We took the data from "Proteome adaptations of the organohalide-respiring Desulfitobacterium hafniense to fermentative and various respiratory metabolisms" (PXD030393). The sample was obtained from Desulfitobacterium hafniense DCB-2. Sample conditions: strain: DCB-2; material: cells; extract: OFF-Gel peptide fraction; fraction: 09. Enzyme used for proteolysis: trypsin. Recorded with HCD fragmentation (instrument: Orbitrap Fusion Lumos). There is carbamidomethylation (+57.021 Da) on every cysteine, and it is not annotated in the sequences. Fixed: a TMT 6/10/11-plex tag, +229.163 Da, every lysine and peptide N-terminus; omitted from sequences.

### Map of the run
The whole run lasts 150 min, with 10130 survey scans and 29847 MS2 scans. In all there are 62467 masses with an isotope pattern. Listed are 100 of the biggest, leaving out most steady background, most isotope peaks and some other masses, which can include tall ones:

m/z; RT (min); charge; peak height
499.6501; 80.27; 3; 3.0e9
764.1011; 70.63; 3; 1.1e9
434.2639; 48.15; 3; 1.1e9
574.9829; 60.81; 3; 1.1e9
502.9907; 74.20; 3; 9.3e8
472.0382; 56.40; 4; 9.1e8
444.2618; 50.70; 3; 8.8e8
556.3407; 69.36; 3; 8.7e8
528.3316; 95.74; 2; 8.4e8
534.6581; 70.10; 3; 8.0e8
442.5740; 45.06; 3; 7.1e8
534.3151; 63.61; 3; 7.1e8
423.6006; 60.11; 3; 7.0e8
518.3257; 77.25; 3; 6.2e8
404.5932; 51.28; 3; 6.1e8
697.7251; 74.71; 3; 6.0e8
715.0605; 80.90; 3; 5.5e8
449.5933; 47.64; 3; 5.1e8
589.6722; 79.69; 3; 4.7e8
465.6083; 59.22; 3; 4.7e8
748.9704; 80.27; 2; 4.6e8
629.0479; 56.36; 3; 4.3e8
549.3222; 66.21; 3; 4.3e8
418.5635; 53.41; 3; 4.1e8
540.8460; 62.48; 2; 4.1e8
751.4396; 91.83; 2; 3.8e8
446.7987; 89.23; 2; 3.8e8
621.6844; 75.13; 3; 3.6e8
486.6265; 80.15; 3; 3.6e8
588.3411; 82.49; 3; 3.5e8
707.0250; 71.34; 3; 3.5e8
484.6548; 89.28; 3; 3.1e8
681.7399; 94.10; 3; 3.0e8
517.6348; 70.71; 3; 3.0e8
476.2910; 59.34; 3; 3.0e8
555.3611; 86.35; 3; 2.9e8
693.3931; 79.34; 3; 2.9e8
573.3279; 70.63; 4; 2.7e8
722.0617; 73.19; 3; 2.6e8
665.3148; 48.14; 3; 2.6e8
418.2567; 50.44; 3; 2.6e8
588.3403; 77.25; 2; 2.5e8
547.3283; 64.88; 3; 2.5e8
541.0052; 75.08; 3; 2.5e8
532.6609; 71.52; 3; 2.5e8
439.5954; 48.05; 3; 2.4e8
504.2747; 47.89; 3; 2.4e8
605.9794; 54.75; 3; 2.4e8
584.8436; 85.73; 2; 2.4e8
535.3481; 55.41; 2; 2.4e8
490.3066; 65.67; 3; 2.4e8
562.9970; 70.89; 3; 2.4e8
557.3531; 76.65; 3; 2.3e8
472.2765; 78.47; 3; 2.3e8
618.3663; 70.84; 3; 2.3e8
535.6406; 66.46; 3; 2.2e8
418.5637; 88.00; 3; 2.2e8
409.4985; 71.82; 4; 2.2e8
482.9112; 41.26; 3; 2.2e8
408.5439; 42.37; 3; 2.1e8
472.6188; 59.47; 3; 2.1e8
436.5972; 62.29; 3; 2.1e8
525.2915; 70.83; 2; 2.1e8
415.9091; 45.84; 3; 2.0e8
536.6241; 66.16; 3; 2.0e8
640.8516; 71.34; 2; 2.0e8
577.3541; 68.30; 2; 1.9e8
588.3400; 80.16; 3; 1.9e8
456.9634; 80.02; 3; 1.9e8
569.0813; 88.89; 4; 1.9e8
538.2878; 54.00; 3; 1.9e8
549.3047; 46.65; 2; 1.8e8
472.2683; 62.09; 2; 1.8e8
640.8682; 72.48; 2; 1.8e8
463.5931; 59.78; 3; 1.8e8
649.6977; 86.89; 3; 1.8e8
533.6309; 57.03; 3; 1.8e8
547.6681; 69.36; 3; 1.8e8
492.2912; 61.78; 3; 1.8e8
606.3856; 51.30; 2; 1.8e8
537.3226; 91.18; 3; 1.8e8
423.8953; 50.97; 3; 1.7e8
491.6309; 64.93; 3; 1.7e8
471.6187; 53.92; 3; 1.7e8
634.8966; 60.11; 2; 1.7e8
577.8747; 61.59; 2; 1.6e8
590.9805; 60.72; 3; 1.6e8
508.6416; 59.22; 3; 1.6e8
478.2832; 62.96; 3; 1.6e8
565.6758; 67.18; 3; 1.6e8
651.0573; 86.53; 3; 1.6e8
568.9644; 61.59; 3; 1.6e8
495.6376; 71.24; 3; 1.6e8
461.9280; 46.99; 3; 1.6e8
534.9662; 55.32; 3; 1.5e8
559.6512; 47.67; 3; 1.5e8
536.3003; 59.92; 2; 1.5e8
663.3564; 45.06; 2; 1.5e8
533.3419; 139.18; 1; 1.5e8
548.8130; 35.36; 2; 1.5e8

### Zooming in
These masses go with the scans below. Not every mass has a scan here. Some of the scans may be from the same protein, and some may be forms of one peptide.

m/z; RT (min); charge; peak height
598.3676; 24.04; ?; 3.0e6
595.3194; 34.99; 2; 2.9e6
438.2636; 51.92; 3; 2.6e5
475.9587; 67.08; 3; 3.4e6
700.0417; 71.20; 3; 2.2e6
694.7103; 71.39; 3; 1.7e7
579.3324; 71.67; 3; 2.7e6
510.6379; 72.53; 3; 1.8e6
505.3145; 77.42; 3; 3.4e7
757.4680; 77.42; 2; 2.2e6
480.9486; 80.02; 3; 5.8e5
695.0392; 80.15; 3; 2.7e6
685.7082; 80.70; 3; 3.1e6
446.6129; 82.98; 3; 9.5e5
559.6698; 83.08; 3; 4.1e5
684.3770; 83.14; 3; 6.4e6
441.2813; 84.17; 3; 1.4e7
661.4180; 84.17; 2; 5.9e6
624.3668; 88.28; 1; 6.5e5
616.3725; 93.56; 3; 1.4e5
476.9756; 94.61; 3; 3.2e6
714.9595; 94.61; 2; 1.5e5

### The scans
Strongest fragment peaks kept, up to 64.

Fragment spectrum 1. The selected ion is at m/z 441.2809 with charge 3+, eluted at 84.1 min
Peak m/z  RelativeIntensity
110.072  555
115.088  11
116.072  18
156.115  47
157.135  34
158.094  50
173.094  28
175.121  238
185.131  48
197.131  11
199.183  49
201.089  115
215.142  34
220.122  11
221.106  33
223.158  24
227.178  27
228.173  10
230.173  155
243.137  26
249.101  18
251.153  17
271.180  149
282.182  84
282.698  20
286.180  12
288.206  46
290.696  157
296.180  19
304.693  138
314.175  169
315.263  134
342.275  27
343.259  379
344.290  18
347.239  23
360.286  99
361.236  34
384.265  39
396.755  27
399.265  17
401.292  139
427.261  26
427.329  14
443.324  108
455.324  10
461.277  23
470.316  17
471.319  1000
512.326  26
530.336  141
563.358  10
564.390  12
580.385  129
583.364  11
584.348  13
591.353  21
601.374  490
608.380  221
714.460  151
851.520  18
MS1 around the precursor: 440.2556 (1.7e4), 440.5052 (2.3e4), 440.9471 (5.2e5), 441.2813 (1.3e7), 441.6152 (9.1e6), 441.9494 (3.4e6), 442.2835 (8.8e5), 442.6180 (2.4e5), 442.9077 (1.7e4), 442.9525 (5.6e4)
Peptide candidates: {"IQHLAEIIR": "99%"}
Source protein: Beta-lactamase domain protein (Dhaf_2788, B8FX93)
Fragment matches: 175.121 -> y1 +R; 288.206 -> y2 +I; 401.292 -> y3 +I; 530.336 -> y4 +E; 601.374 -> y5 +A; 714.460 -> y6 +L; 851.520 -> y7 +H; 343.259 -> b1 +I; 471.319 -> b2 +Q; 608.380 -> b3 +H; 304.693 -> b3^2+; 361.236 -> b4^2+ +L; 396.755 -> b5^2+ +A; 461.277 -> b6^2+ +E; 158.094 -> y1-NH3; 271.180 -> y2-NH3; 384.265 -> y3-NH3; 512.326 -> y4-H2O; 583.364 -> y5-H2O; 584.348 -> y5-NH3; 591.353 -> b3-NH3; 296.180 -> b3-NH3^2+; 315.263 -> a1; 443.324 -> a2; 580.385 -> a3; 157.135 -> LA-CO internal; 173.094 -> AE-CO internal; 185.131 -> LA internal; 199.183 -> II-CO internal; 201.089 -> AE internal; 215.142 -> EI-CO internal; 223.158 -> HL-CO internal; 227.178 -> II internal; 243.137 -> EI internal; 251.153 -> HL internal; 314.175 -> LAE internal; 427.261 -> LAEI internal; 110.072 -> immonium H; 230.173 -> tag ion

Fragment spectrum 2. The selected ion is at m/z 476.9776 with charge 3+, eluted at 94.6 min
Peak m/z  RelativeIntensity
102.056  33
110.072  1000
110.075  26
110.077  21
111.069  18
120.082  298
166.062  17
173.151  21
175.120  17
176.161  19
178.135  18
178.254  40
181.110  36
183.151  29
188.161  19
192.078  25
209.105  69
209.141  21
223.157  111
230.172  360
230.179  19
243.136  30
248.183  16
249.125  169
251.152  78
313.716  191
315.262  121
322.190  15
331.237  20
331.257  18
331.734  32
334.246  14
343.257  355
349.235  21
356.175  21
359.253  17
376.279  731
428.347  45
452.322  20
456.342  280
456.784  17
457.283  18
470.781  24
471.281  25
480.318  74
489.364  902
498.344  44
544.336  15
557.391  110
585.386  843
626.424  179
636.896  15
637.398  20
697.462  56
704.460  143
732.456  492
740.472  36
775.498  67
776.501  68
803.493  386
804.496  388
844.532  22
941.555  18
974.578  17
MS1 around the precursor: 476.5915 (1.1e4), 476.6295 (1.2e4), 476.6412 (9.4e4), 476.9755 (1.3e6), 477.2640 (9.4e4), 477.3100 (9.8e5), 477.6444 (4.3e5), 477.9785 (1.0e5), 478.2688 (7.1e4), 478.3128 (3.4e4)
Peptide candidates: {"LIEFAHLK": "99%"}
Source protein: HipA-like C-terminal domain-containing protein (Dhaf_4948, B8G0K5)
Fragment matches: 376.279 -> y1 +K; 489.364 -> y2 +L; 626.424 -> y3 +H; 313.716 -> y3^2+; 697.462 -> y4 +A; 349.235 -> y4^2+; 844.532 -> y5 +F; 343.257 -> b1 +L; 456.342 -> b2 +I; 585.386 -> b3 +E; 732.456 -> b4 +F; 803.493 -> b5 +A; 470.781 -> b6^2+ +H; 359.253 -> y1-NH3; 315.262 -> a1; 428.347 -> a2; 557.391 -> a3; 704.460 -> a4; 775.498 -> a5; 181.110 -> AH-CO internal; 209.105 -> AH internal; 223.157 -> HL-CO internal; 243.136 -> IE internal; 251.152 -> HL internal; 322.190 -> AHL internal; 356.175 -> FAH internal; 102.056 -> immonium E; 110.072 -> immonium H; 120.082 -> immonium F; 230.172 -> tag ion; 471.281 -> b6^2+ iso1; 776.501 -> a5 iso1; 804.496 -> b5 iso1

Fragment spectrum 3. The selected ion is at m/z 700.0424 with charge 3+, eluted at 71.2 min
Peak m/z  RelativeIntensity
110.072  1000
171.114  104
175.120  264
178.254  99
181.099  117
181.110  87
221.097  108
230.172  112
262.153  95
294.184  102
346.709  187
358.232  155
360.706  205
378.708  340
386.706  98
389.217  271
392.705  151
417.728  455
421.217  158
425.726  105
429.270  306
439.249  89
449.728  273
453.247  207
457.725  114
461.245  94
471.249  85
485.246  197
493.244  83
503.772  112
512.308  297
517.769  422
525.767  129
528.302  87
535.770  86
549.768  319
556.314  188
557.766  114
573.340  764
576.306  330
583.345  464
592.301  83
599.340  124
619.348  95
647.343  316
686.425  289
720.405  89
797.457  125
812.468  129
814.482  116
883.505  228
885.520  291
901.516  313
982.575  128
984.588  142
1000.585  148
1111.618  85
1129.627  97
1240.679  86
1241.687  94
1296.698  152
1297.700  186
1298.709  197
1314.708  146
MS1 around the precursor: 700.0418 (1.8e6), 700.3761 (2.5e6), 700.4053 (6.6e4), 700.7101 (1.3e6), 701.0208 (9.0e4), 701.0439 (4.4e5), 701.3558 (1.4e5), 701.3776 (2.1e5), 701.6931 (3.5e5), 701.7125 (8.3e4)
Peptide candidates: no peptide assigned

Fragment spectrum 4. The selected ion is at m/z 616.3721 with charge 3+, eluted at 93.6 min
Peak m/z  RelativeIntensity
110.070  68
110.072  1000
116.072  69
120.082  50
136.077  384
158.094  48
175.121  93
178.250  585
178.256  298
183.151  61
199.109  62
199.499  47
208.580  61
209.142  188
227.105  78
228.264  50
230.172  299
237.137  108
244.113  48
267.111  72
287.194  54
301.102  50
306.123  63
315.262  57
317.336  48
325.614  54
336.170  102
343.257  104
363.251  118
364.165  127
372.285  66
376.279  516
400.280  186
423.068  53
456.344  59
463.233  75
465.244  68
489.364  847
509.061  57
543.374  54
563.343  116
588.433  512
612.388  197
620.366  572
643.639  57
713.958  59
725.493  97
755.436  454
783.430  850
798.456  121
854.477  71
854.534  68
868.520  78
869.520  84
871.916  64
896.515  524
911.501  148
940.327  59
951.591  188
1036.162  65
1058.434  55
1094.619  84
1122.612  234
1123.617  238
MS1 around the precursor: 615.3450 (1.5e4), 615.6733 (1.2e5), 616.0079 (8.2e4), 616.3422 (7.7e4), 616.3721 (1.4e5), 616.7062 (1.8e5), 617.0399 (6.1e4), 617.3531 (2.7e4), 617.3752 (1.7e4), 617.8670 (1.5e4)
Peptide candidates: {"GLYGYLPEHVIK": "99%"}
Source protein: NADH dehydrogenase (Ubiquinone) 24 kDa subunit (Dhaf_1396, B8G2D4)
Fragment matches: 376.279 -> y1 +K; 489.364 -> y2 +I; 588.433 -> y3 +V; 725.493 -> y4 +H; 363.251 -> y4^2+; 854.534 -> y5 +E; 951.591 -> y6 +P; 287.194 -> b1 +G; 400.280 -> b2 +L; 563.343 -> b3 +Y; 620.366 -> b4 +G; 783.430 -> b5 +Y; 896.515 -> b6 +L; 1122.612 -> b8 +PE; 372.285 -> a2; 755.436 -> a5; 868.520 -> a6; 1094.619 -> a8; 199.109 -> PE-CO internal; 209.142 -> HV-CO internal; 227.105 -> PE internal; 237.137 -> HV internal; 267.111 -> EH internal; 364.165 -> PEH internal; 463.233 -> PEHV internal; 110.072 -> immonium H; 136.077 -> immonium Y; 230.172 -> tag ion; 869.520 -> a6 iso1; 1123.617 -> b8 iso1

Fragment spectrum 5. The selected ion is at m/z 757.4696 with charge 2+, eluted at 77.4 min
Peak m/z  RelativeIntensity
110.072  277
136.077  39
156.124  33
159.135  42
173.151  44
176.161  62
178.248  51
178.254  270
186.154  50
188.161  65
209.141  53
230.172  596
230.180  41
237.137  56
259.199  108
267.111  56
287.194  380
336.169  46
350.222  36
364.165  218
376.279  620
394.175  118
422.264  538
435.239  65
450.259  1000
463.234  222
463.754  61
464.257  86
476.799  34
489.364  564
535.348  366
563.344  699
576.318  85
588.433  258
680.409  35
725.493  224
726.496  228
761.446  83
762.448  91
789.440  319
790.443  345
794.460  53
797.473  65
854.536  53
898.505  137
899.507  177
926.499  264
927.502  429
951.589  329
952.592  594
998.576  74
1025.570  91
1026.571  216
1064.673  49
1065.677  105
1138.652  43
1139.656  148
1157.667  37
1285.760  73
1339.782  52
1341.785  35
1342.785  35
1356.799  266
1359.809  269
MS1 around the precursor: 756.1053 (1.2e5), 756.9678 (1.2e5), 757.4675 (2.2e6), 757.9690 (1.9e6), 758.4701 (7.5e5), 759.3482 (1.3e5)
Against scan 4, this peptide measures about 333.17 Da lighter. Recurring here: that scan's b1, y1, y2, y3, y4, y5 and y6. Shifted by that mass: that scan's b5 to 450.259 (b2 here), b6 to 563.344 (b3 here), b8 to 789.440 (b5 here).
Peptide candidates: {"GYLPEHVIK": "99%"}
Source protein: NADH dehydrogenase (Ubiquinone) 24 kDa subunit (Dhaf_1396, B8G2D4)
Fragment matches: 376.279 -> y1 +K; 489.364 -> y2 +I; 588.433 -> y3 +V; 725.493 -> y4 +H; 854.536 -> y5 +E; 951.589 -> y6 +P; 1064.673 -> y7 +L; 287.194 -> b1 +G; 450.259 -> b2 +Y; 563.344 -> b3 +L; 789.440 -> b5 +PE; 926.499 -> b6 +H; 463.754 -> b6^2+; 1025.570 -> b7 +V; 1138.652 -> b8 +I; 259.199 -> a1; 422.264 -> a2; 535.348 -> a3; 761.446 -> a5; 898.505 -> a6; 209.141 -> HV-CO internal; 237.137 -> HV internal; 267.111 -> EH internal; 350.222 -> HVI internal; 364.165 -> PEH internal; 463.234 -> PEHV internal; 576.318 -> PEHVI internal; 110.072 -> immonium H; 136.077 -> immonium Y; 230.172 -> tag ion

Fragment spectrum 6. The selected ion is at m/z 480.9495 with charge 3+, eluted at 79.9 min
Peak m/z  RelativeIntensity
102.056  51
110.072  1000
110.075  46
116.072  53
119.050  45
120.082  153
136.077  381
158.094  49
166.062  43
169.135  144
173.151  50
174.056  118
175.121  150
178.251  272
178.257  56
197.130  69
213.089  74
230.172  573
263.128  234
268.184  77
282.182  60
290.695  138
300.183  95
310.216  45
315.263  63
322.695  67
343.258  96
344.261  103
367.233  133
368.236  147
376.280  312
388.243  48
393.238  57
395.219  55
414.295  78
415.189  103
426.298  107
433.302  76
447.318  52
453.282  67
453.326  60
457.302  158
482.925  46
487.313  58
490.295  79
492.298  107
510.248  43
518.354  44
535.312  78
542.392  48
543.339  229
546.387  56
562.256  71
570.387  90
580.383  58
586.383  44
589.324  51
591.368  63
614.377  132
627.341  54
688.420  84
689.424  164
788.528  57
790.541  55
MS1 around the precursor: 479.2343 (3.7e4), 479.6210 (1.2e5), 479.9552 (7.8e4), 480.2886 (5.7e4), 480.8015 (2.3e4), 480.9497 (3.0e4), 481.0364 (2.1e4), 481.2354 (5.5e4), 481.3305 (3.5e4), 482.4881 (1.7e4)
Peptide candidates: {"SAFLGEVVHPR": "40%"}
Source protein: Uncharacterized protein (Dhaf_0825, B8FX02), if the peptide is right
Fragment matches: 175.121 -> y1 +R; 388.243 -> b2 +SA; 535.312 -> b3 +F; 158.094 -> y1-NH3; 102.056 -> immonium E; 110.072 -> immonium H; 120.082 -> immonium F; 230.172 -> tag ion

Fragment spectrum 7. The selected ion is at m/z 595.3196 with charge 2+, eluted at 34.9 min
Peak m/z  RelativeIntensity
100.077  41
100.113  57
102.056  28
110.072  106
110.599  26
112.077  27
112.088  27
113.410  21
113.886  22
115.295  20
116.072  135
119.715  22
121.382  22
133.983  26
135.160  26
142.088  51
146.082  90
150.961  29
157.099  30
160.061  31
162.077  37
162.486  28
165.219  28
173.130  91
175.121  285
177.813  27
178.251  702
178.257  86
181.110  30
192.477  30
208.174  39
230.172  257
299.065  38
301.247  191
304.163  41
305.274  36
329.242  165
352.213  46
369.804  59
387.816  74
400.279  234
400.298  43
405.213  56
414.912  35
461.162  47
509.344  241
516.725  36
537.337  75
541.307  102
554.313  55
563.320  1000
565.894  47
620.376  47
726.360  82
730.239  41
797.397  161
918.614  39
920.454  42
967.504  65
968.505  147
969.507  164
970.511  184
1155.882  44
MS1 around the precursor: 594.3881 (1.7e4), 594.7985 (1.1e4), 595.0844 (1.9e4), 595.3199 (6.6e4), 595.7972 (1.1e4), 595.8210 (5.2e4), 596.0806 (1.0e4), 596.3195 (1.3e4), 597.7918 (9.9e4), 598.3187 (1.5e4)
Peptide candidates: {"VAHM[Oxidation]TTER": "99%"}
Source protein: Extracellular solute-binding protein family 5 (Dhaf_0331, B8G0X9)
Fragment matches: 175.121 -> y1 +R; 304.163 -> y2 +E; 405.213 -> y3 +T; 329.242 -> b1 +V; 400.279 -> b2 +A; 537.337 -> b3 +H; 726.360 -> y6-CH4SO; 797.397 -> y7-CH4SO; 620.376 -> b4-CH4SO; 301.247 -> a1; 509.344 -> a3; 563.320 -> prec-CH4SO^2+; 102.056 -> immonium E; 110.072 -> immonium H; 112.088 -> immonium R-NH3; 230.172 -> tag ion

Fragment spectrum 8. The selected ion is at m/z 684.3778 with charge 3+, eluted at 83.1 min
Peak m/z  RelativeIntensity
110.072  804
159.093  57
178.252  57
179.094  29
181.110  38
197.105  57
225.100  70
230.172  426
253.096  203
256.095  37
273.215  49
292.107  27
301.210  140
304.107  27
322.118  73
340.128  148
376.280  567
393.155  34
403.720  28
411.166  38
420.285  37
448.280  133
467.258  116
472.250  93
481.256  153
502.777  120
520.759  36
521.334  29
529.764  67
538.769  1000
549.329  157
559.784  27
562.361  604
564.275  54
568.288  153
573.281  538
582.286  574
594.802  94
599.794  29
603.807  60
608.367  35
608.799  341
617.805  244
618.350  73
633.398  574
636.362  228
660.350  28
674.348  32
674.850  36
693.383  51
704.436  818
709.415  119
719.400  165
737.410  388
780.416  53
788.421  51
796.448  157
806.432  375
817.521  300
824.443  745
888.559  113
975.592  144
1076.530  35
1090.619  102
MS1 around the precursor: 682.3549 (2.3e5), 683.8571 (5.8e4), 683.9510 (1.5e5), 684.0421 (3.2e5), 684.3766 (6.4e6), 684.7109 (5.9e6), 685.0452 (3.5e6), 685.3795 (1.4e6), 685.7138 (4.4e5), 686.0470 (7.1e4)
Peptide candidates: {"AFTSTSHDSAIAAWK": "99%"}
Source protein: Extracellular solute-binding protein family 5 (Dhaf_0331, B8G0X9)
Fragment matches: 376.280 -> y1 +K; 562.361 -> y2 +W; 633.398 -> y3 +A; 704.436 -> y4 +A; 817.521 -> y5 +I; 888.559 -> y6 +A; 975.592 -> y7 +S; 1090.619 -> y8 +D; 301.210 -> b1 +A; 448.280 -> b2 +F; 549.329 -> b3 +T; 636.362 -> b4 +S; 737.410 -> b5 +T; 824.443 -> b6 +S; 481.256 -> b7^2+ +H; 1076.530 -> b8 +D; 538.769 -> b8^2+; 582.286 -> b9^2+ +S; 617.805 -> b10^2+ +A; 674.348 -> b11^2+ +I; 618.350 -> b4-H2O; 719.400 -> b5-H2O; 806.432 -> b6-H2O; 472.250 -> b7-H2O^2+; 529.764 -> b8-H2O^2+; 573.281 -> b9-H2O^2+; 608.799 -> b10-H2O^2+; 273.215 -> a1; 420.285 -> a2; 521.334 -> a3; 608.367 -> a4; 709.415 -> a5; 796.448 -> a6; 197.105 -> SH-CO internal; 225.100 -> SH internal; 253.096 -> HD internal; 322.118 -> SHD-H2O internal; 340.128 -> SHD internal; 411.166 -> HDSA internal; 110.072 -> immonium H; 159.093 -> immonium W; 230.172 -> tag ion; 674.850 -> b11^2+ iso1

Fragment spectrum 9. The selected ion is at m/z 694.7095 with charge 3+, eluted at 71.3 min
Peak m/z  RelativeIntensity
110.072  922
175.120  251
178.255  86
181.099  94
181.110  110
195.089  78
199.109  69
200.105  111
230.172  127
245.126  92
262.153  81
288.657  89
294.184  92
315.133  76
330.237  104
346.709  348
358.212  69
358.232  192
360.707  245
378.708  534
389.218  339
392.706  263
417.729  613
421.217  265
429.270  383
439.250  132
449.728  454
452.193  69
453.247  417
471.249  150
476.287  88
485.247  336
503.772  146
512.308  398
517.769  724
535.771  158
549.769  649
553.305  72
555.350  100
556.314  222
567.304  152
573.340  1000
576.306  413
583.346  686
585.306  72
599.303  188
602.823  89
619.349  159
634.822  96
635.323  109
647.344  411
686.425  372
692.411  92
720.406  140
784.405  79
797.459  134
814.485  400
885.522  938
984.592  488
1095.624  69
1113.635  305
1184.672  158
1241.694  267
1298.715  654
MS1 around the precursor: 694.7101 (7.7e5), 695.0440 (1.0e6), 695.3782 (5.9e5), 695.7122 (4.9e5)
Peptide candidates: {"QAM[Oxidation]AHGGAEVAQLPTLSR": "99%"}
Source protein: Beta-lactamase domain protein (Dhaf_2788, B8FX93)
Fragment matches: 175.120 -> y1 +R; 262.153 -> y2 +S; 476.287 -> y4 +TL; 573.340 -> y5 +P; 686.425 -> y6 +L; 814.485 -> y7 +Q; 885.522 -> y8 +A; 984.592 -> y9 +V; 1113.635 -> y10 +E; 1184.672 -> y11 +A; 1241.694 -> y12 +G; 1298.715 -> y13 +G; 358.232 -> b1 +Q; 429.270 -> b2 +A; 576.306 -> b3 +M[Oxidation]; 647.344 -> b4 +A; 784.405 -> b5 +H; 392.706 -> b5^2+; 421.217 -> b6^2+ +G; 449.728 -> b7^2+ +G; 485.247 -> b8^2+ +A; 549.769 -> b9^2+ +E; 599.303 -> b10^2+ +V; 634.822 -> b11^2+ +A; 245.126 -> y2-NH3; 358.212 -> y3-NH3; 556.314 -> y5-NH3; 797.459 -> y7-NH3; 1095.624 -> y10-H2O; 512.308 -> b3-CH4SO; 583.346 -> b4-CH4SO; 720.406 -> b5-CH4SO; 330.237 -> a1; 619.349 -> a4; 181.099 -> PT-H2O internal; 195.089 -> HG internal; 199.109 -> PT internal; 200.105 -> AQ internal; 315.133 -> GGAE internal; 110.072 -> immonium H; 230.172 -> tag ion; 635.323 -> b11^2+ iso1

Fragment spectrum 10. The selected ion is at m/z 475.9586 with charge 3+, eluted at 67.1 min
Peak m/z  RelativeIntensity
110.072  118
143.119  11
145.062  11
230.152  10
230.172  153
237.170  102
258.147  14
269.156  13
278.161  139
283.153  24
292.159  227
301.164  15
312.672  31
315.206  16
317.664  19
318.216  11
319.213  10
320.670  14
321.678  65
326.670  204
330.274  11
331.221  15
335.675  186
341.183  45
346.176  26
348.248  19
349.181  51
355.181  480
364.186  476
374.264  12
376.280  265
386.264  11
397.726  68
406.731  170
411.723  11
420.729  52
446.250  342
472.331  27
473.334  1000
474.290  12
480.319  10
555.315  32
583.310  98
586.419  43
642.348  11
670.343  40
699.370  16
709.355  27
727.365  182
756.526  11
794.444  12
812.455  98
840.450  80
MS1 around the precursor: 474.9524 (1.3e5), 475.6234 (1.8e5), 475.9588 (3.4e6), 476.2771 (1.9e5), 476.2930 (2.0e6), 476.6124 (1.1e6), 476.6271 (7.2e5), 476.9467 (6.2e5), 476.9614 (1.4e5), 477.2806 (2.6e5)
Peptide candidates: {"TDHSGLIPK": "99%"}
Source protein: Beta-lactamase domain protein (Dhaf_2788, B8FX93)
Fragment matches: 376.280 -> y1 +K; 473.334 -> y2 +P; 237.170 -> y2^2+; 586.419 -> y3 +I; 756.526 -> y5 +GL; 331.221 -> b1 +T; 446.250 -> b2 +D; 583.310 -> b3 +H; 292.159 -> b3^2+; 670.343 -> b4 +S; 335.675 -> b4^2+; 727.365 -> b5 +G; 364.186 -> b5^2+; 840.450 -> b6 +L; 420.729 -> b6^2+; 283.153 -> b3-H2O^2+; 326.670 -> b4-H2O^2+; 709.355 -> b5-H2O; 355.181 -> b5-H2O^2+; 411.723 -> b6-H2O^2+; 555.315 -> a3; 642.348 -> a4; 699.370 -> a5; 812.455 -> a6; 145.062 -> SG internal; 258.147 -> SGL internal; 110.072 -> immonium H; 230.172 -> tag ion

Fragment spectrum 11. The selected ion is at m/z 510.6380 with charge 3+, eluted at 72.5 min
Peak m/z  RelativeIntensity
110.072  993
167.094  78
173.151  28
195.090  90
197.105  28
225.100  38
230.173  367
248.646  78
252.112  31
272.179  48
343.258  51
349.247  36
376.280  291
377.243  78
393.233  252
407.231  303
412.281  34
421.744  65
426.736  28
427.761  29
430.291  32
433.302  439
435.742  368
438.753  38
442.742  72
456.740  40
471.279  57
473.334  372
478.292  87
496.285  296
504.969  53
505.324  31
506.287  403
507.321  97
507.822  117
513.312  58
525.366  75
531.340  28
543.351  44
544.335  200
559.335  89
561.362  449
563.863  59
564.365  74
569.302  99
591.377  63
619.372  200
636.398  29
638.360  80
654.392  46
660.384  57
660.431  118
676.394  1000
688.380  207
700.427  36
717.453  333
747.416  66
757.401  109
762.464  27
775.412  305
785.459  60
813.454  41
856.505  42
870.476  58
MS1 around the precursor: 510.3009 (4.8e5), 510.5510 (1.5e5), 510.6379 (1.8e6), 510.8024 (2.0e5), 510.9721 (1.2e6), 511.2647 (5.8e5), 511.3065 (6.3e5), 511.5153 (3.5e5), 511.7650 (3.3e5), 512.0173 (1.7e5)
Peptide candidates: {"FEIGHGVQGK": "99%"}
Source protein: Uncharacterized protein (Dhaf_0825, B8FX02)
Fragment matches: 376.280 -> y1 +K; 433.302 -> y2 +G; 561.362 -> y3 +Q; 660.431 -> y4 +V; 717.453 -> y5 +G; 427.761 -> y6^2+ +H; 377.243 -> b1 +F; 506.287 -> b2 +E; 619.372 -> b3 +I; 676.394 -> b4 +G; 813.454 -> b5 +H; 407.231 -> b5^2+; 870.476 -> b6 +G; 435.742 -> b6^2+; 543.351 -> y3-H2O; 544.335 -> y3-NH3; 700.427 -> y5-NH3; 426.736 -> b6-H2O^2+; 569.302 -> b9-NH3^2+; 349.247 -> a1; 478.292 -> a2; 591.377 -> a3; 785.459 -> a5; 167.094 -> GH-CO internal; 195.090 -> GH internal; 252.112 -> GHG internal; 110.072 -> immonium H; 230.173 -> tag ion

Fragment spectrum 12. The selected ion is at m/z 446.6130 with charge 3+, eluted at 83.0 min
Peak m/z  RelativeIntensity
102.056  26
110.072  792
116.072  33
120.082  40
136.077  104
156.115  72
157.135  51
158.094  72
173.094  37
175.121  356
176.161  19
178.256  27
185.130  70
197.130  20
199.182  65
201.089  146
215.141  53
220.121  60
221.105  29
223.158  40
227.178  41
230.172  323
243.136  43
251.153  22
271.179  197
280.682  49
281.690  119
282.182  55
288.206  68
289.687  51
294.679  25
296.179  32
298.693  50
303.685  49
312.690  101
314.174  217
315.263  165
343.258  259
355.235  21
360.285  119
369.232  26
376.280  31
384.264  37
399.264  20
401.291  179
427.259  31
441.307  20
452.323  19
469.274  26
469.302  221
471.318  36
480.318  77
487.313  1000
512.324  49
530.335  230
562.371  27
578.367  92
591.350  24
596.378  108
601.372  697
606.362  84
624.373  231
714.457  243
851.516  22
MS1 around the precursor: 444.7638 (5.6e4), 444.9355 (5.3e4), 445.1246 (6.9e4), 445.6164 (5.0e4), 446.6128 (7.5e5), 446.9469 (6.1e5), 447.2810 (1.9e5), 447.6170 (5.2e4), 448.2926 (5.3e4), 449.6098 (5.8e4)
Peptide candidates: not identified

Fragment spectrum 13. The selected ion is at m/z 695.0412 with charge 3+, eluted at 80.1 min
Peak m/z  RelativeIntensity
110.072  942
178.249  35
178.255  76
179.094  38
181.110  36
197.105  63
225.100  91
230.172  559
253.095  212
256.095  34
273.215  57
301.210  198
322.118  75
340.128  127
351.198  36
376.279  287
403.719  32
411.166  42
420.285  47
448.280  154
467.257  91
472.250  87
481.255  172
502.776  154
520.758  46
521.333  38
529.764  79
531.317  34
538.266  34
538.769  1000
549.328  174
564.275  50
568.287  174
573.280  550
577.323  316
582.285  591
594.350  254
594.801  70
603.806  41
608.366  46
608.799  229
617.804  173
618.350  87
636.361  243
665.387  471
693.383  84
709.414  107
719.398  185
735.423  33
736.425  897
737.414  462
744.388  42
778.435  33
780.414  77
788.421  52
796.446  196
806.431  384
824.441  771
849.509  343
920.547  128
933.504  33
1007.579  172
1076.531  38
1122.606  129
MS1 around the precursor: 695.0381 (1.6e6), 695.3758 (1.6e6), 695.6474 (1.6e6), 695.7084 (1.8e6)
Against scan 8, the neutral mass is about 31.99 Da heavier. Shared peaks include that scan's b5, b6, b7^2+, b8, b8^2+, b9^2+, b10^2+ and y1. Moved by the same mass: that scan's y2 to 594.350, y3 to 665.387, y4 to 736.425, y5 to 849.509, y6 to 920.547.
Peptide candidates: {"AFTSTSHDSAIAAW[Dioxidation]K": "90%"}
Source protein: Extracellular solute-binding protein family 5 (Dhaf_0331, B8G0X9)
Fragment matches: 376.279 -> y1 +K; 594.350 -> y2 +W[Dioxidation]; 665.387 -> y3 +A; 736.425 -> y4 +A; 849.509 -> y5 +I; 920.547 -> y6 +A; 1007.579 -> y7 +S; 1122.606 -> y8 +D; 301.210 -> b1 +A; 448.280 -> b2 +F; 549.328 -> b3 +T; 636.361 -> b4 +S; 737.414 -> b5 +T; 824.441 -> b6 +S; 481.255 -> b7^2+ +H; 1076.531 -> b8 +D; 538.769 -> b8^2+; 582.285 -> b9^2+ +S; 617.804 -> b10^2+ +A; 577.323 -> y2-NH3; 531.317 -> b3-H2O; 618.350 -> b4-H2O; 719.398 -> b5-H2O; 806.431 -> b6-H2O; 472.250 -> b7-H2O^2+; 529.764 -> b8-H2O^2+; 573.280 -> b9-H2O^2+; 608.799 -> b10-H2O^2+; 273.215 -> a1; 420.285 -> a2; 521.333 -> a3; 608.366 -> a4; 709.414 -> a5; 796.446 -> a6; 197.105 -> SH-CO internal; 225.100 -> SH internal; 253.095 -> HD internal; 322.118 -> SHD-H2O internal; 340.128 -> SHD internal; 411.166 -> HDSA internal; 110.072 -> immonium H; 230.172 -> tag ion

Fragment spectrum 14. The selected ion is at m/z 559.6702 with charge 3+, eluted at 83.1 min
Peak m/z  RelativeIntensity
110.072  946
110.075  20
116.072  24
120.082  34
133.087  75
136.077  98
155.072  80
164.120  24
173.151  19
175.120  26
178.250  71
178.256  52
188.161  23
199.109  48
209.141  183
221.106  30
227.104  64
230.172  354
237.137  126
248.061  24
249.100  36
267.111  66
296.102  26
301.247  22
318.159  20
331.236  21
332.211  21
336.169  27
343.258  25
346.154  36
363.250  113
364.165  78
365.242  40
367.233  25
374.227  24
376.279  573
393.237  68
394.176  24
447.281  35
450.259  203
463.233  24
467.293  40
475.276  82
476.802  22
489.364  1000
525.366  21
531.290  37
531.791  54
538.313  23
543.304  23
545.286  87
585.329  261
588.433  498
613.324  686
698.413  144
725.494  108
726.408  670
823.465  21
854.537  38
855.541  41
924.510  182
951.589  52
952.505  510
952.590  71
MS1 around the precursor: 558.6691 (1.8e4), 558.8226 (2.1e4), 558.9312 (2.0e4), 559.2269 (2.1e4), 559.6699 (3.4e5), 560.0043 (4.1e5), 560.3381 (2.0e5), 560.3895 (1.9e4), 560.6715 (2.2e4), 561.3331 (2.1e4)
Against scan 5, the neutral mass is about 163.06 Da heavier. Recurring here: scan 5's y1, y2, y3, y4, y5 and y6. Moved by the same mass, divided by the ion's charge: that scan's b1 to 450.259 (b2 here), b2 to 613.324 (b3 here), b3 to 726.408 (b4 here), b5 to 952.505 (b6 here), b6^2+ to 545.286 (b7^2+ here).
Peptide candidates: {"YGYLPEHVIK": "99%"}
Source protein: NADH dehydrogenase (Ubiquinone) 24 kDa subunit (Dhaf_1396, B8G2D4)
Fragment matches: 376.279 -> y1 +K; 489.364 -> y2 +I; 588.433 -> y3 +V; 725.494 -> y4 +H; 363.250 -> y4^2+; 854.537 -> y5 +E; 951.589 -> y6 +P; 393.237 -> b1 +Y; 450.259 -> b2 +G; 613.324 -> b3 +Y; 726.408 -> b4 +L; 823.465 -> b5 +P; 952.505 -> b6 +E; 545.286 -> b7^2+ +H; 467.293 -> y6-H2O^2+; 365.242 -> a1; 585.329 -> a3; 698.413 -> a4; 924.510 -> a6; 199.109 -> PE-CO internal; 209.141 -> HV-CO internal; 227.104 -> PE internal; 237.137 -> HV internal; 249.100 -> EH-H2O internal; 267.111 -> EH internal; 346.154 -> PEH-H2O internal; 364.165 -> PEH internal; 463.233 -> PEHV internal; 110.072 -> immonium H; 136.077 -> immonium Y; 230.172 -> tag ion

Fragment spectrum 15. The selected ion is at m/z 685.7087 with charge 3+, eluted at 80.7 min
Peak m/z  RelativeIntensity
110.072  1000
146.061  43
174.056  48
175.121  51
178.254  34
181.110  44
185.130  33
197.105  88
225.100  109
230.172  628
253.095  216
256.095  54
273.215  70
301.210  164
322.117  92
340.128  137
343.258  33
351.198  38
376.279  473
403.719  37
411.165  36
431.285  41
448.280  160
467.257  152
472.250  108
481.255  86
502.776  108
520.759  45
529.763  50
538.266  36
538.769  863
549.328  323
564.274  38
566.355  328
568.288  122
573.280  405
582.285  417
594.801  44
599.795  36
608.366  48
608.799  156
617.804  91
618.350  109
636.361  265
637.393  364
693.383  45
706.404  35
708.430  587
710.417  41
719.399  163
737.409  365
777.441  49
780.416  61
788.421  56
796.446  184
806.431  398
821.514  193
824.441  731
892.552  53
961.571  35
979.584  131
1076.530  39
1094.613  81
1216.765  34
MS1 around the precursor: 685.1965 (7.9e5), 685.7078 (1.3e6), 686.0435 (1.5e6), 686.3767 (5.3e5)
Relative to scan 8, the neutral mass is about 3.99 Da heavier. Shared peaks include that scan's b5, b6, b7^2+, b8, b8^2+, b9^2+, b10^2+ and y1. Moved by the same mass: scan 8's y2 to 566.355, y3 to 637.393, y4 to 708.430, y5 to 821.514, y6 to 892.552.
Peptide candidates: {"AFTSTSHDSAIAAW[Trp->Kynurenin]K": "90%"}
Source protein: Extracellular solute-binding protein family 5 (Dhaf_0331, B8G0X9)
Fragment matches: 376.279 -> y1 +K; 566.355 -> y2 +W[Trp->Kynurenin]; 637.393 -> y3 +A; 708.430 -> y4 +A; 821.514 -> y5 +I; 892.552 -> y6 +A; 979.584 -> y7 +S; 1094.613 -> y8 +D; 301.210 -> b1 +A; 448.280 -> b2 +F; 549.328 -> b3 +T; 636.361 -> b4 +S; 737.409 -> b5 +T; 824.441 -> b6 +S; 481.255 -> b7^2+ +H; 1076.530 -> b8 +D; 538.769 -> b8^2+; 582.285 -> b9^2+ +S; 617.804 -> b10^2+ +A; 961.571 -> y7-H2O; 618.350 -> b4-H2O; 719.399 -> b5-H2O; 806.431 -> b6-H2O; 472.250 -> b7-H2O^2+; 529.763 -> b8-H2O^2+; 573.280 -> b9-H2O^2+; 608.799 -> b10-H2O^2+; 273.215 -> a1; 608.366 -> a4; 796.446 -> a6; 185.130 -> AI internal; 197.105 -> SH-CO internal; 225.100 -> SH internal; 253.095 -> HD internal; 322.117 -> SHD-H2O internal; 340.128 -> SHD internal; 411.165 -> HDSA internal; 110.072 -> immonium H; 230.172 -> tag ion

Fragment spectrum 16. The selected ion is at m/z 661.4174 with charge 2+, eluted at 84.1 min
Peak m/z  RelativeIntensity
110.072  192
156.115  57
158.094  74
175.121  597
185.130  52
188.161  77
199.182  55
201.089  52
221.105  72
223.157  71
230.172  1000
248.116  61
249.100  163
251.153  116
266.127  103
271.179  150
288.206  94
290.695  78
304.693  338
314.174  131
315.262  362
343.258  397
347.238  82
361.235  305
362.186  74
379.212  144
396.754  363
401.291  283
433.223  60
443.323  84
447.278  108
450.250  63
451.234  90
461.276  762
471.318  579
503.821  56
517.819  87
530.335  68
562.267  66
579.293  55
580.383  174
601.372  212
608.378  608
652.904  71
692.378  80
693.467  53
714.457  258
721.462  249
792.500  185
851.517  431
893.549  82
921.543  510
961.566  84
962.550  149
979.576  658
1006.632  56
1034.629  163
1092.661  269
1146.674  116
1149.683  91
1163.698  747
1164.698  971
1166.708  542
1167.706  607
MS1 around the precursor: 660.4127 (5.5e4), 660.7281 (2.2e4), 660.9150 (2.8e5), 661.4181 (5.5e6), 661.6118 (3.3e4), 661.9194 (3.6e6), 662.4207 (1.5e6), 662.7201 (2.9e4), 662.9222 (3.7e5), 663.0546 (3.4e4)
The same neutral mass as scan 1, at another charge and at about the same time. The peaks in common include scan 1's b6^2+, y1, y2, y3, y4, y5, y6 and y7.
Peptide candidates: {"IQHLAEIIR": "99%"}
Source protein: Beta-lactamase domain protein (Dhaf_2788, B8FX93)
Fragment matches: 175.121 -> y1 +R; 288.206 -> y2 +I; 401.291 -> y3 +I; 530.335 -> y4 +E; 601.372 -> y5 +A; 714.457 -> y6 +L; 851.517 -> y7 +H; 979.576 -> y8 +Q; 343.258 -> b1 +I; 471.318 -> b2 +Q; 608.378 -> b3 +H; 721.462 -> b4 +L; 361.235 -> b4^2+; 792.500 -> b5 +A; 396.754 -> b5^2+; 921.543 -> b6 +E; 461.276 -> b6^2+; 1034.629 -> b7 +I; 517.819 -> b7^2+; 158.094 -> y1-NH3; 271.179 -> y2-NH3; 961.566 -> y8-H2O; 962.550 -> y8-NH3; 315.262 -> a1; 443.323 -> a2; 580.383 -> a3; 693.467 -> a4; 893.549 -> a6; 1006.632 -> a7; 652.904 -> prec-NH3^2+; 185.130 -> LA internal; 201.089 -> AE internal; 223.157 -> HL-CO internal; 251.153 -> HL internal; 266.127 -> QH internal; 314.174 -> LAE internal; 379.212 -> QHL internal; 450.250 -> QHLA internal; 451.234 -> HLAE internal; 110.072 -> immonium H; 230.172 -> tag ion

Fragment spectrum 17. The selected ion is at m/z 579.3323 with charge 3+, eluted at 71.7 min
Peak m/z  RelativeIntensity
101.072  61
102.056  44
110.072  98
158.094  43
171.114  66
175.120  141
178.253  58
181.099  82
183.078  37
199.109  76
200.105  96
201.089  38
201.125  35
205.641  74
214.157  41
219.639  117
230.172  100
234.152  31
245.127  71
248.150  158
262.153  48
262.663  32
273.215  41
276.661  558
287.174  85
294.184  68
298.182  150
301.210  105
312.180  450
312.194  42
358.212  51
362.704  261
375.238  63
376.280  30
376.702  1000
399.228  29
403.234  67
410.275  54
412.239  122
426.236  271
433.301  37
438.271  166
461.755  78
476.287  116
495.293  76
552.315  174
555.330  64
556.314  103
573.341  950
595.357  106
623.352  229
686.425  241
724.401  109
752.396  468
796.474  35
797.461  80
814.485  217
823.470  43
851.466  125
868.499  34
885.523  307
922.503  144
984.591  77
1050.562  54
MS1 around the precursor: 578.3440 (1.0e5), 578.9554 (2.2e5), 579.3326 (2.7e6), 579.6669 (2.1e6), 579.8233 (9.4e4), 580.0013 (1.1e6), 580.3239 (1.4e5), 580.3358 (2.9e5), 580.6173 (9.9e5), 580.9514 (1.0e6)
Relative to scan 9, this peptide measures about 346.13 Da lighter. Shared peaks include that scan's y1, y2, y4, y5, y6, y7, y8 and y9. Moved by the same mass, divided by the ion's charge: that scan's b4 to 301.210 (b1 here), b5 to 438.271 (b2 here), b5^2+ to 219.639 (b2^2+ here), b6^2+ to 248.150 (b3^2+ here), b7^2+ to 276.661 (b4^2+ here).
Peptide candidates: {"AHGGAEVAQLPTLSR": "99%"}
Source protein: Beta-lactamase domain protein (Dhaf_2788, B8FX93)
Fragment matches: 175.120 -> y1 +R; 262.153 -> y2 +S; 375.238 -> y3 +L; 476.287 -> y4 +T; 573.341 -> y5 +P; 287.174 -> y5^2+; 686.425 -> y6 +L; 814.485 -> y7 +Q; 885.523 -> y8 +A; 984.591 -> y9 +V; 301.210 -> b1 +A; 438.271 -> b2 +H; 219.639 -> b2^2+; 495.293 -> b3 +G; 248.150 -> b3^2+; 552.315 -> b4 +G; 276.661 -> b4^2+; 623.352 -> b5 +A; 312.180 -> b5^2+; 752.396 -> b6 +E; 376.702 -> b6^2+; 851.466 -> b7 +V; 426.236 -> b7^2+; 922.503 -> b8 +A; 461.755 -> b8^2+; 1050.562 -> b9 +Q; 158.094 -> y1-NH3; 245.127 -> y2-NH3; 358.212 -> y3-NH3; 555.330 -> y5-H2O; 556.314 -> y5-NH3; 796.474 -> y7-H2O; 797.461 -> y7-NH3; 868.499 -> y8-NH3; 273.215 -> a1; 410.275 -> a2; 595.357 -> a5; 724.401 -> a6; 823.470 -> a7; 171.114 -> VA internal; 181.099 -> PT-H2O internal; 183.078 -> AE-H2O internal; 199.109 -> PT internal; 200.105 -> AQ internal; 201.089 -> AE internal; 201.125 -> LS internal; 294.184 -> LPT-H2O internal; 312.194 -> LPT internal; 399.228 -> PTLS internal; 101.072 -> immonium Q; 102.056 -> immonium E; 110.072 -> immonium H; 230.172 -> tag ion

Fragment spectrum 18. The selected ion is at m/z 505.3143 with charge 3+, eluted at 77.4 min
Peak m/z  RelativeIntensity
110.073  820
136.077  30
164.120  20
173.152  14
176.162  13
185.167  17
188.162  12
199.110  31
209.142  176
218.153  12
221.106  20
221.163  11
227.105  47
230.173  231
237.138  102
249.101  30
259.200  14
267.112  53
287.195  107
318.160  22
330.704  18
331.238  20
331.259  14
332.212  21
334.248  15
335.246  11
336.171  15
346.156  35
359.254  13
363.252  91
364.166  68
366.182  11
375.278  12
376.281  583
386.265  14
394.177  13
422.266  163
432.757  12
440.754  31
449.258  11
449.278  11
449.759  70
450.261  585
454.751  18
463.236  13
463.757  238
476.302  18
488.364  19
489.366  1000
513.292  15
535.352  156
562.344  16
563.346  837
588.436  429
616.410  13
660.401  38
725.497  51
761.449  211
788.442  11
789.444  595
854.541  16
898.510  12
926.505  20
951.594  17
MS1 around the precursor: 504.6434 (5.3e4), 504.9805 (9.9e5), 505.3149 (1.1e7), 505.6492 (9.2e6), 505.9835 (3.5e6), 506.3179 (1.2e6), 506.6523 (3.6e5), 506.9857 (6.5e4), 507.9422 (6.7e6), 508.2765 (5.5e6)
The same neutral mass as scan 5, in a different charge state and at about the same time. Shared peaks include scan 5's b6, b6^2+, y1, y2, y3, y4, y5 and y6.
Peptide candidates: {"GYLPEHVIK": "99%"}
Source protein: NADH dehydrogenase (Ubiquinone) 24 kDa subunit (Dhaf_1396, B8G2D4)
Fragment matches: 376.281 -> y1 +K; 489.366 -> y2 +I; 588.436 -> y3 +V; 725.497 -> y4 +H; 363.252 -> y4^2+; 854.541 -> y5 +E; 951.594 -> y6 +P; 476.302 -> y6^2+; 287.195 -> b1 +G; 450.261 -> b2 +Y; 563.346 -> b3 +L; 660.401 -> b4 +P; 789.444 -> b5 +E; 926.505 -> b6 +H; 463.757 -> b6^2+; 513.292 -> b7^2+ +V; 359.254 -> y1-NH3; 454.751 -> b6-H2O^2+; 259.200 -> a1; 422.266 -> a2; 535.352 -> a3; 761.449 -> a5; 898.510 -> a6; 199.110 -> PE-CO internal; 209.142 -> HV-CO internal; 227.105 -> PE internal; 237.138 -> HV internal; 249.101 -> EH-H2O internal; 267.112 -> EH internal; 346.156 -> PEH-H2O internal; 364.166 -> PEH internal; 366.182 -> EHV internal; 463.236 -> PEHV internal; 110.073 -> immonium H; 136.077 -> immonium Y; 230.173 -> tag ion

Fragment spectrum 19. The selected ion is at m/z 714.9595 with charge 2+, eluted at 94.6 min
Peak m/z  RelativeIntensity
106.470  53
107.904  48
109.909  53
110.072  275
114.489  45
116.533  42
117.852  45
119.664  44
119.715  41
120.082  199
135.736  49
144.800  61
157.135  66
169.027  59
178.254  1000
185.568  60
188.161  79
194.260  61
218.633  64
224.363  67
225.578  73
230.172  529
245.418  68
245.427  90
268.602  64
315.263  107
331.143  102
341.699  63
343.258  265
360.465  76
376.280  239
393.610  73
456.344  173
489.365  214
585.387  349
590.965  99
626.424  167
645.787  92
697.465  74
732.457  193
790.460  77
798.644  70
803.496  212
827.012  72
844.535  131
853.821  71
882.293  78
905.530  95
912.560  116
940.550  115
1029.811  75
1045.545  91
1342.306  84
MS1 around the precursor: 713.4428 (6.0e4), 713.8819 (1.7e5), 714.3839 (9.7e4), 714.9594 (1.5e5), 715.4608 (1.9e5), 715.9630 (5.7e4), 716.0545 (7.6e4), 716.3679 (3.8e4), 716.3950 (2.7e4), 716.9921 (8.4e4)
Same neutral mass as scan 2, at another charge and at about the same time. Recurring here: that scan's b3, b4, b5, y1, y2, y3, y4 and y5.
Peptide candidates: {"LIEFAHLK": "99%"}
Source protein: HipA-like C-terminal domain-containing protein (Dhaf_4948, B8G0K5)
Fragment matches: 376.280 -> y1 +K; 489.365 -> y2 +L; 626.424 -> y3 +H; 697.465 -> y4 +A; 844.535 -> y5 +F; 343.258 -> b1 +L; 456.344 -> b2 +I; 585.387 -> b3 +E; 732.457 -> b4 +F; 803.496 -> b5 +A; 940.550 -> b6 +H; 315.263 -> a1; 912.560 -> a6; 110.072 -> immonium H; 120.082 -> immonium F; 230.172 -> tag ion

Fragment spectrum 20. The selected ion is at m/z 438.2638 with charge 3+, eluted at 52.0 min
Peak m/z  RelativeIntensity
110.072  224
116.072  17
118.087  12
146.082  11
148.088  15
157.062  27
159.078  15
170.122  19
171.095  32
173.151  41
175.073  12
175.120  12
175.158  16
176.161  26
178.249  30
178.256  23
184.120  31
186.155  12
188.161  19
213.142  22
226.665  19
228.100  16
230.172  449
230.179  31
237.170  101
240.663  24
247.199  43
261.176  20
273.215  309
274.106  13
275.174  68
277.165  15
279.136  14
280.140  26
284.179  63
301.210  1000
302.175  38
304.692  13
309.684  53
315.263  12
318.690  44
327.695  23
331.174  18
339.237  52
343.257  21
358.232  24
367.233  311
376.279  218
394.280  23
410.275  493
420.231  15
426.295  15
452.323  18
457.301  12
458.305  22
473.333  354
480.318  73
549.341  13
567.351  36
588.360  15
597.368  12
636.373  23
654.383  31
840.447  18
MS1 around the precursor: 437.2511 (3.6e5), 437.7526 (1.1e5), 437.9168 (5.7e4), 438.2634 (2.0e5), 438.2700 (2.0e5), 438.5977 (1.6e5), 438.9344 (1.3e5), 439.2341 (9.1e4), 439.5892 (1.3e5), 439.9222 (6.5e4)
Peptide candidates: {"HLSSADPK": "99%"}
Source protein: aspartate kinase (Dhaf_3243, B8G1K9)
Fragment matches: 376.279 -> y1 +K; 473.333 -> y2 +P; 237.170 -> y2^2+; 588.360 -> y3 +D; 367.233 -> b1 +H; 184.120 -> b1^2+; 480.318 -> b2 +L; 240.663 -> b2^2+; 567.351 -> b3 +S; 284.179 -> b3^2+; 654.383 -> b4 +S; 327.695 -> b4^2+; 840.447 -> b6 +AD; 549.341 -> b3-H2O; 275.174 -> b3-H2O^2+; 636.373 -> b4-H2O; 318.690 -> b4-H2O^2+; 339.237 -> a1; 452.323 -> a2; 274.106 -> SAD internal; 110.072 -> immonium H; 230.172 -> tag ion

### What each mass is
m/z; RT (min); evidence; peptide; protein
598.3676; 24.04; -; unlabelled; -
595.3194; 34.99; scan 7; VAHM[Oxidation]TTER; Extracellular solute-binding protein family 5 (B8G0X9)
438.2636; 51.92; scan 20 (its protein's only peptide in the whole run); HLSSADPK; aspartate kinase (B8G1K9) (rests on one peptide)
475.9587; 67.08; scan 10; TDHSGLIPK; Beta-lactamase domain protein (B8FX93)
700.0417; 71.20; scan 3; unlabelled; -
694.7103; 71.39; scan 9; QAM[Oxidation]AHGGAEVAQLPTLSR; Beta-lactamase domain protein (B8FX93)
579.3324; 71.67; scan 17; AHGGAEVAQLPTLSR; Beta-lactamase domain protein (B8FX93)
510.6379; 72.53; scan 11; FEIGHGVQGK; Uncharacterized protein (B8FX02)
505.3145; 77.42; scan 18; GYLPEHVIK; NADH dehydrogenase (Ubiquinone) 24 kDa subunit (B8G2D4)
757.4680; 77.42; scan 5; GYLPEHVIK; NADH dehydrogenase (Ubiquinone) 24 kDa subunit (B8G2D4)
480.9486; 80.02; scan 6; SAFLGEVVHPR (only a guess); Uncharacterized protein (B8FX02), if the peptide is right
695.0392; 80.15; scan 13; AFTSTSHDSAIAAW[Dioxidation]K; Extracellular solute-binding protein family 5 (B8G0X9)
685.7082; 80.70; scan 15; AFTSTSHDSAIAAW[Trp->Kynurenin]K; Extracellular solute-binding protein family 5 (B8G0X9)
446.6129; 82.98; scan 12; unlabelled; -
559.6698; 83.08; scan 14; YGYLPEHVIK; NADH dehydrogenase (Ubiquinone) 24 kDa subunit (B8G2D4)
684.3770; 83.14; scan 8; AFTSTSHDSAIAAWK; Extracellular solute-binding protein family 5 (B8G0X9)
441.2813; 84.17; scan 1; IQHLAEIIR; Beta-lactamase domain protein (B8FX93)
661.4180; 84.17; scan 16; IQHLAEIIR; Beta-lactamase domain protein (B8FX93)
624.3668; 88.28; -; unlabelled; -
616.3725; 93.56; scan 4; GLYGYLPEHVIK; NADH dehydrogenase (Ubiquinone) 24 kDa subunit (B8G2D4)
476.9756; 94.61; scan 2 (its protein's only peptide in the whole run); LIEFAHLK; HipA-like C-terminal domain-containing protein (B8G0K5) (rests on one peptide)
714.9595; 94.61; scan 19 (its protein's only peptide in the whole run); LIEFAHLK; HipA-like C-terminal domain-containing protein (B8G0K5) (rests on one peptide)

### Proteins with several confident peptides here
- Scans 1, 9, 10, 16 and 17: 4 peptides of Beta-lactamase domain protein (Dhaf_2788, B8FX93). These scans cover residues 64-72, 226-234 and 493-510 of its 570 residues.
- Scans 4, 5, 14 and 18: 3 peptides of NADH dehydrogenase (Ubiquinone) 24 kDa subunit (Dhaf_1396, B8G2D4). These scans cover residues 39-50 of its 160 residues.
- Scans 7, 8, 13 and 15: 2 peptides of Extracellular solute-binding protein family 5 (Dhaf_0331, B8G0X9). These scans cover residues 259-266 and 472-486 of its 542 residues.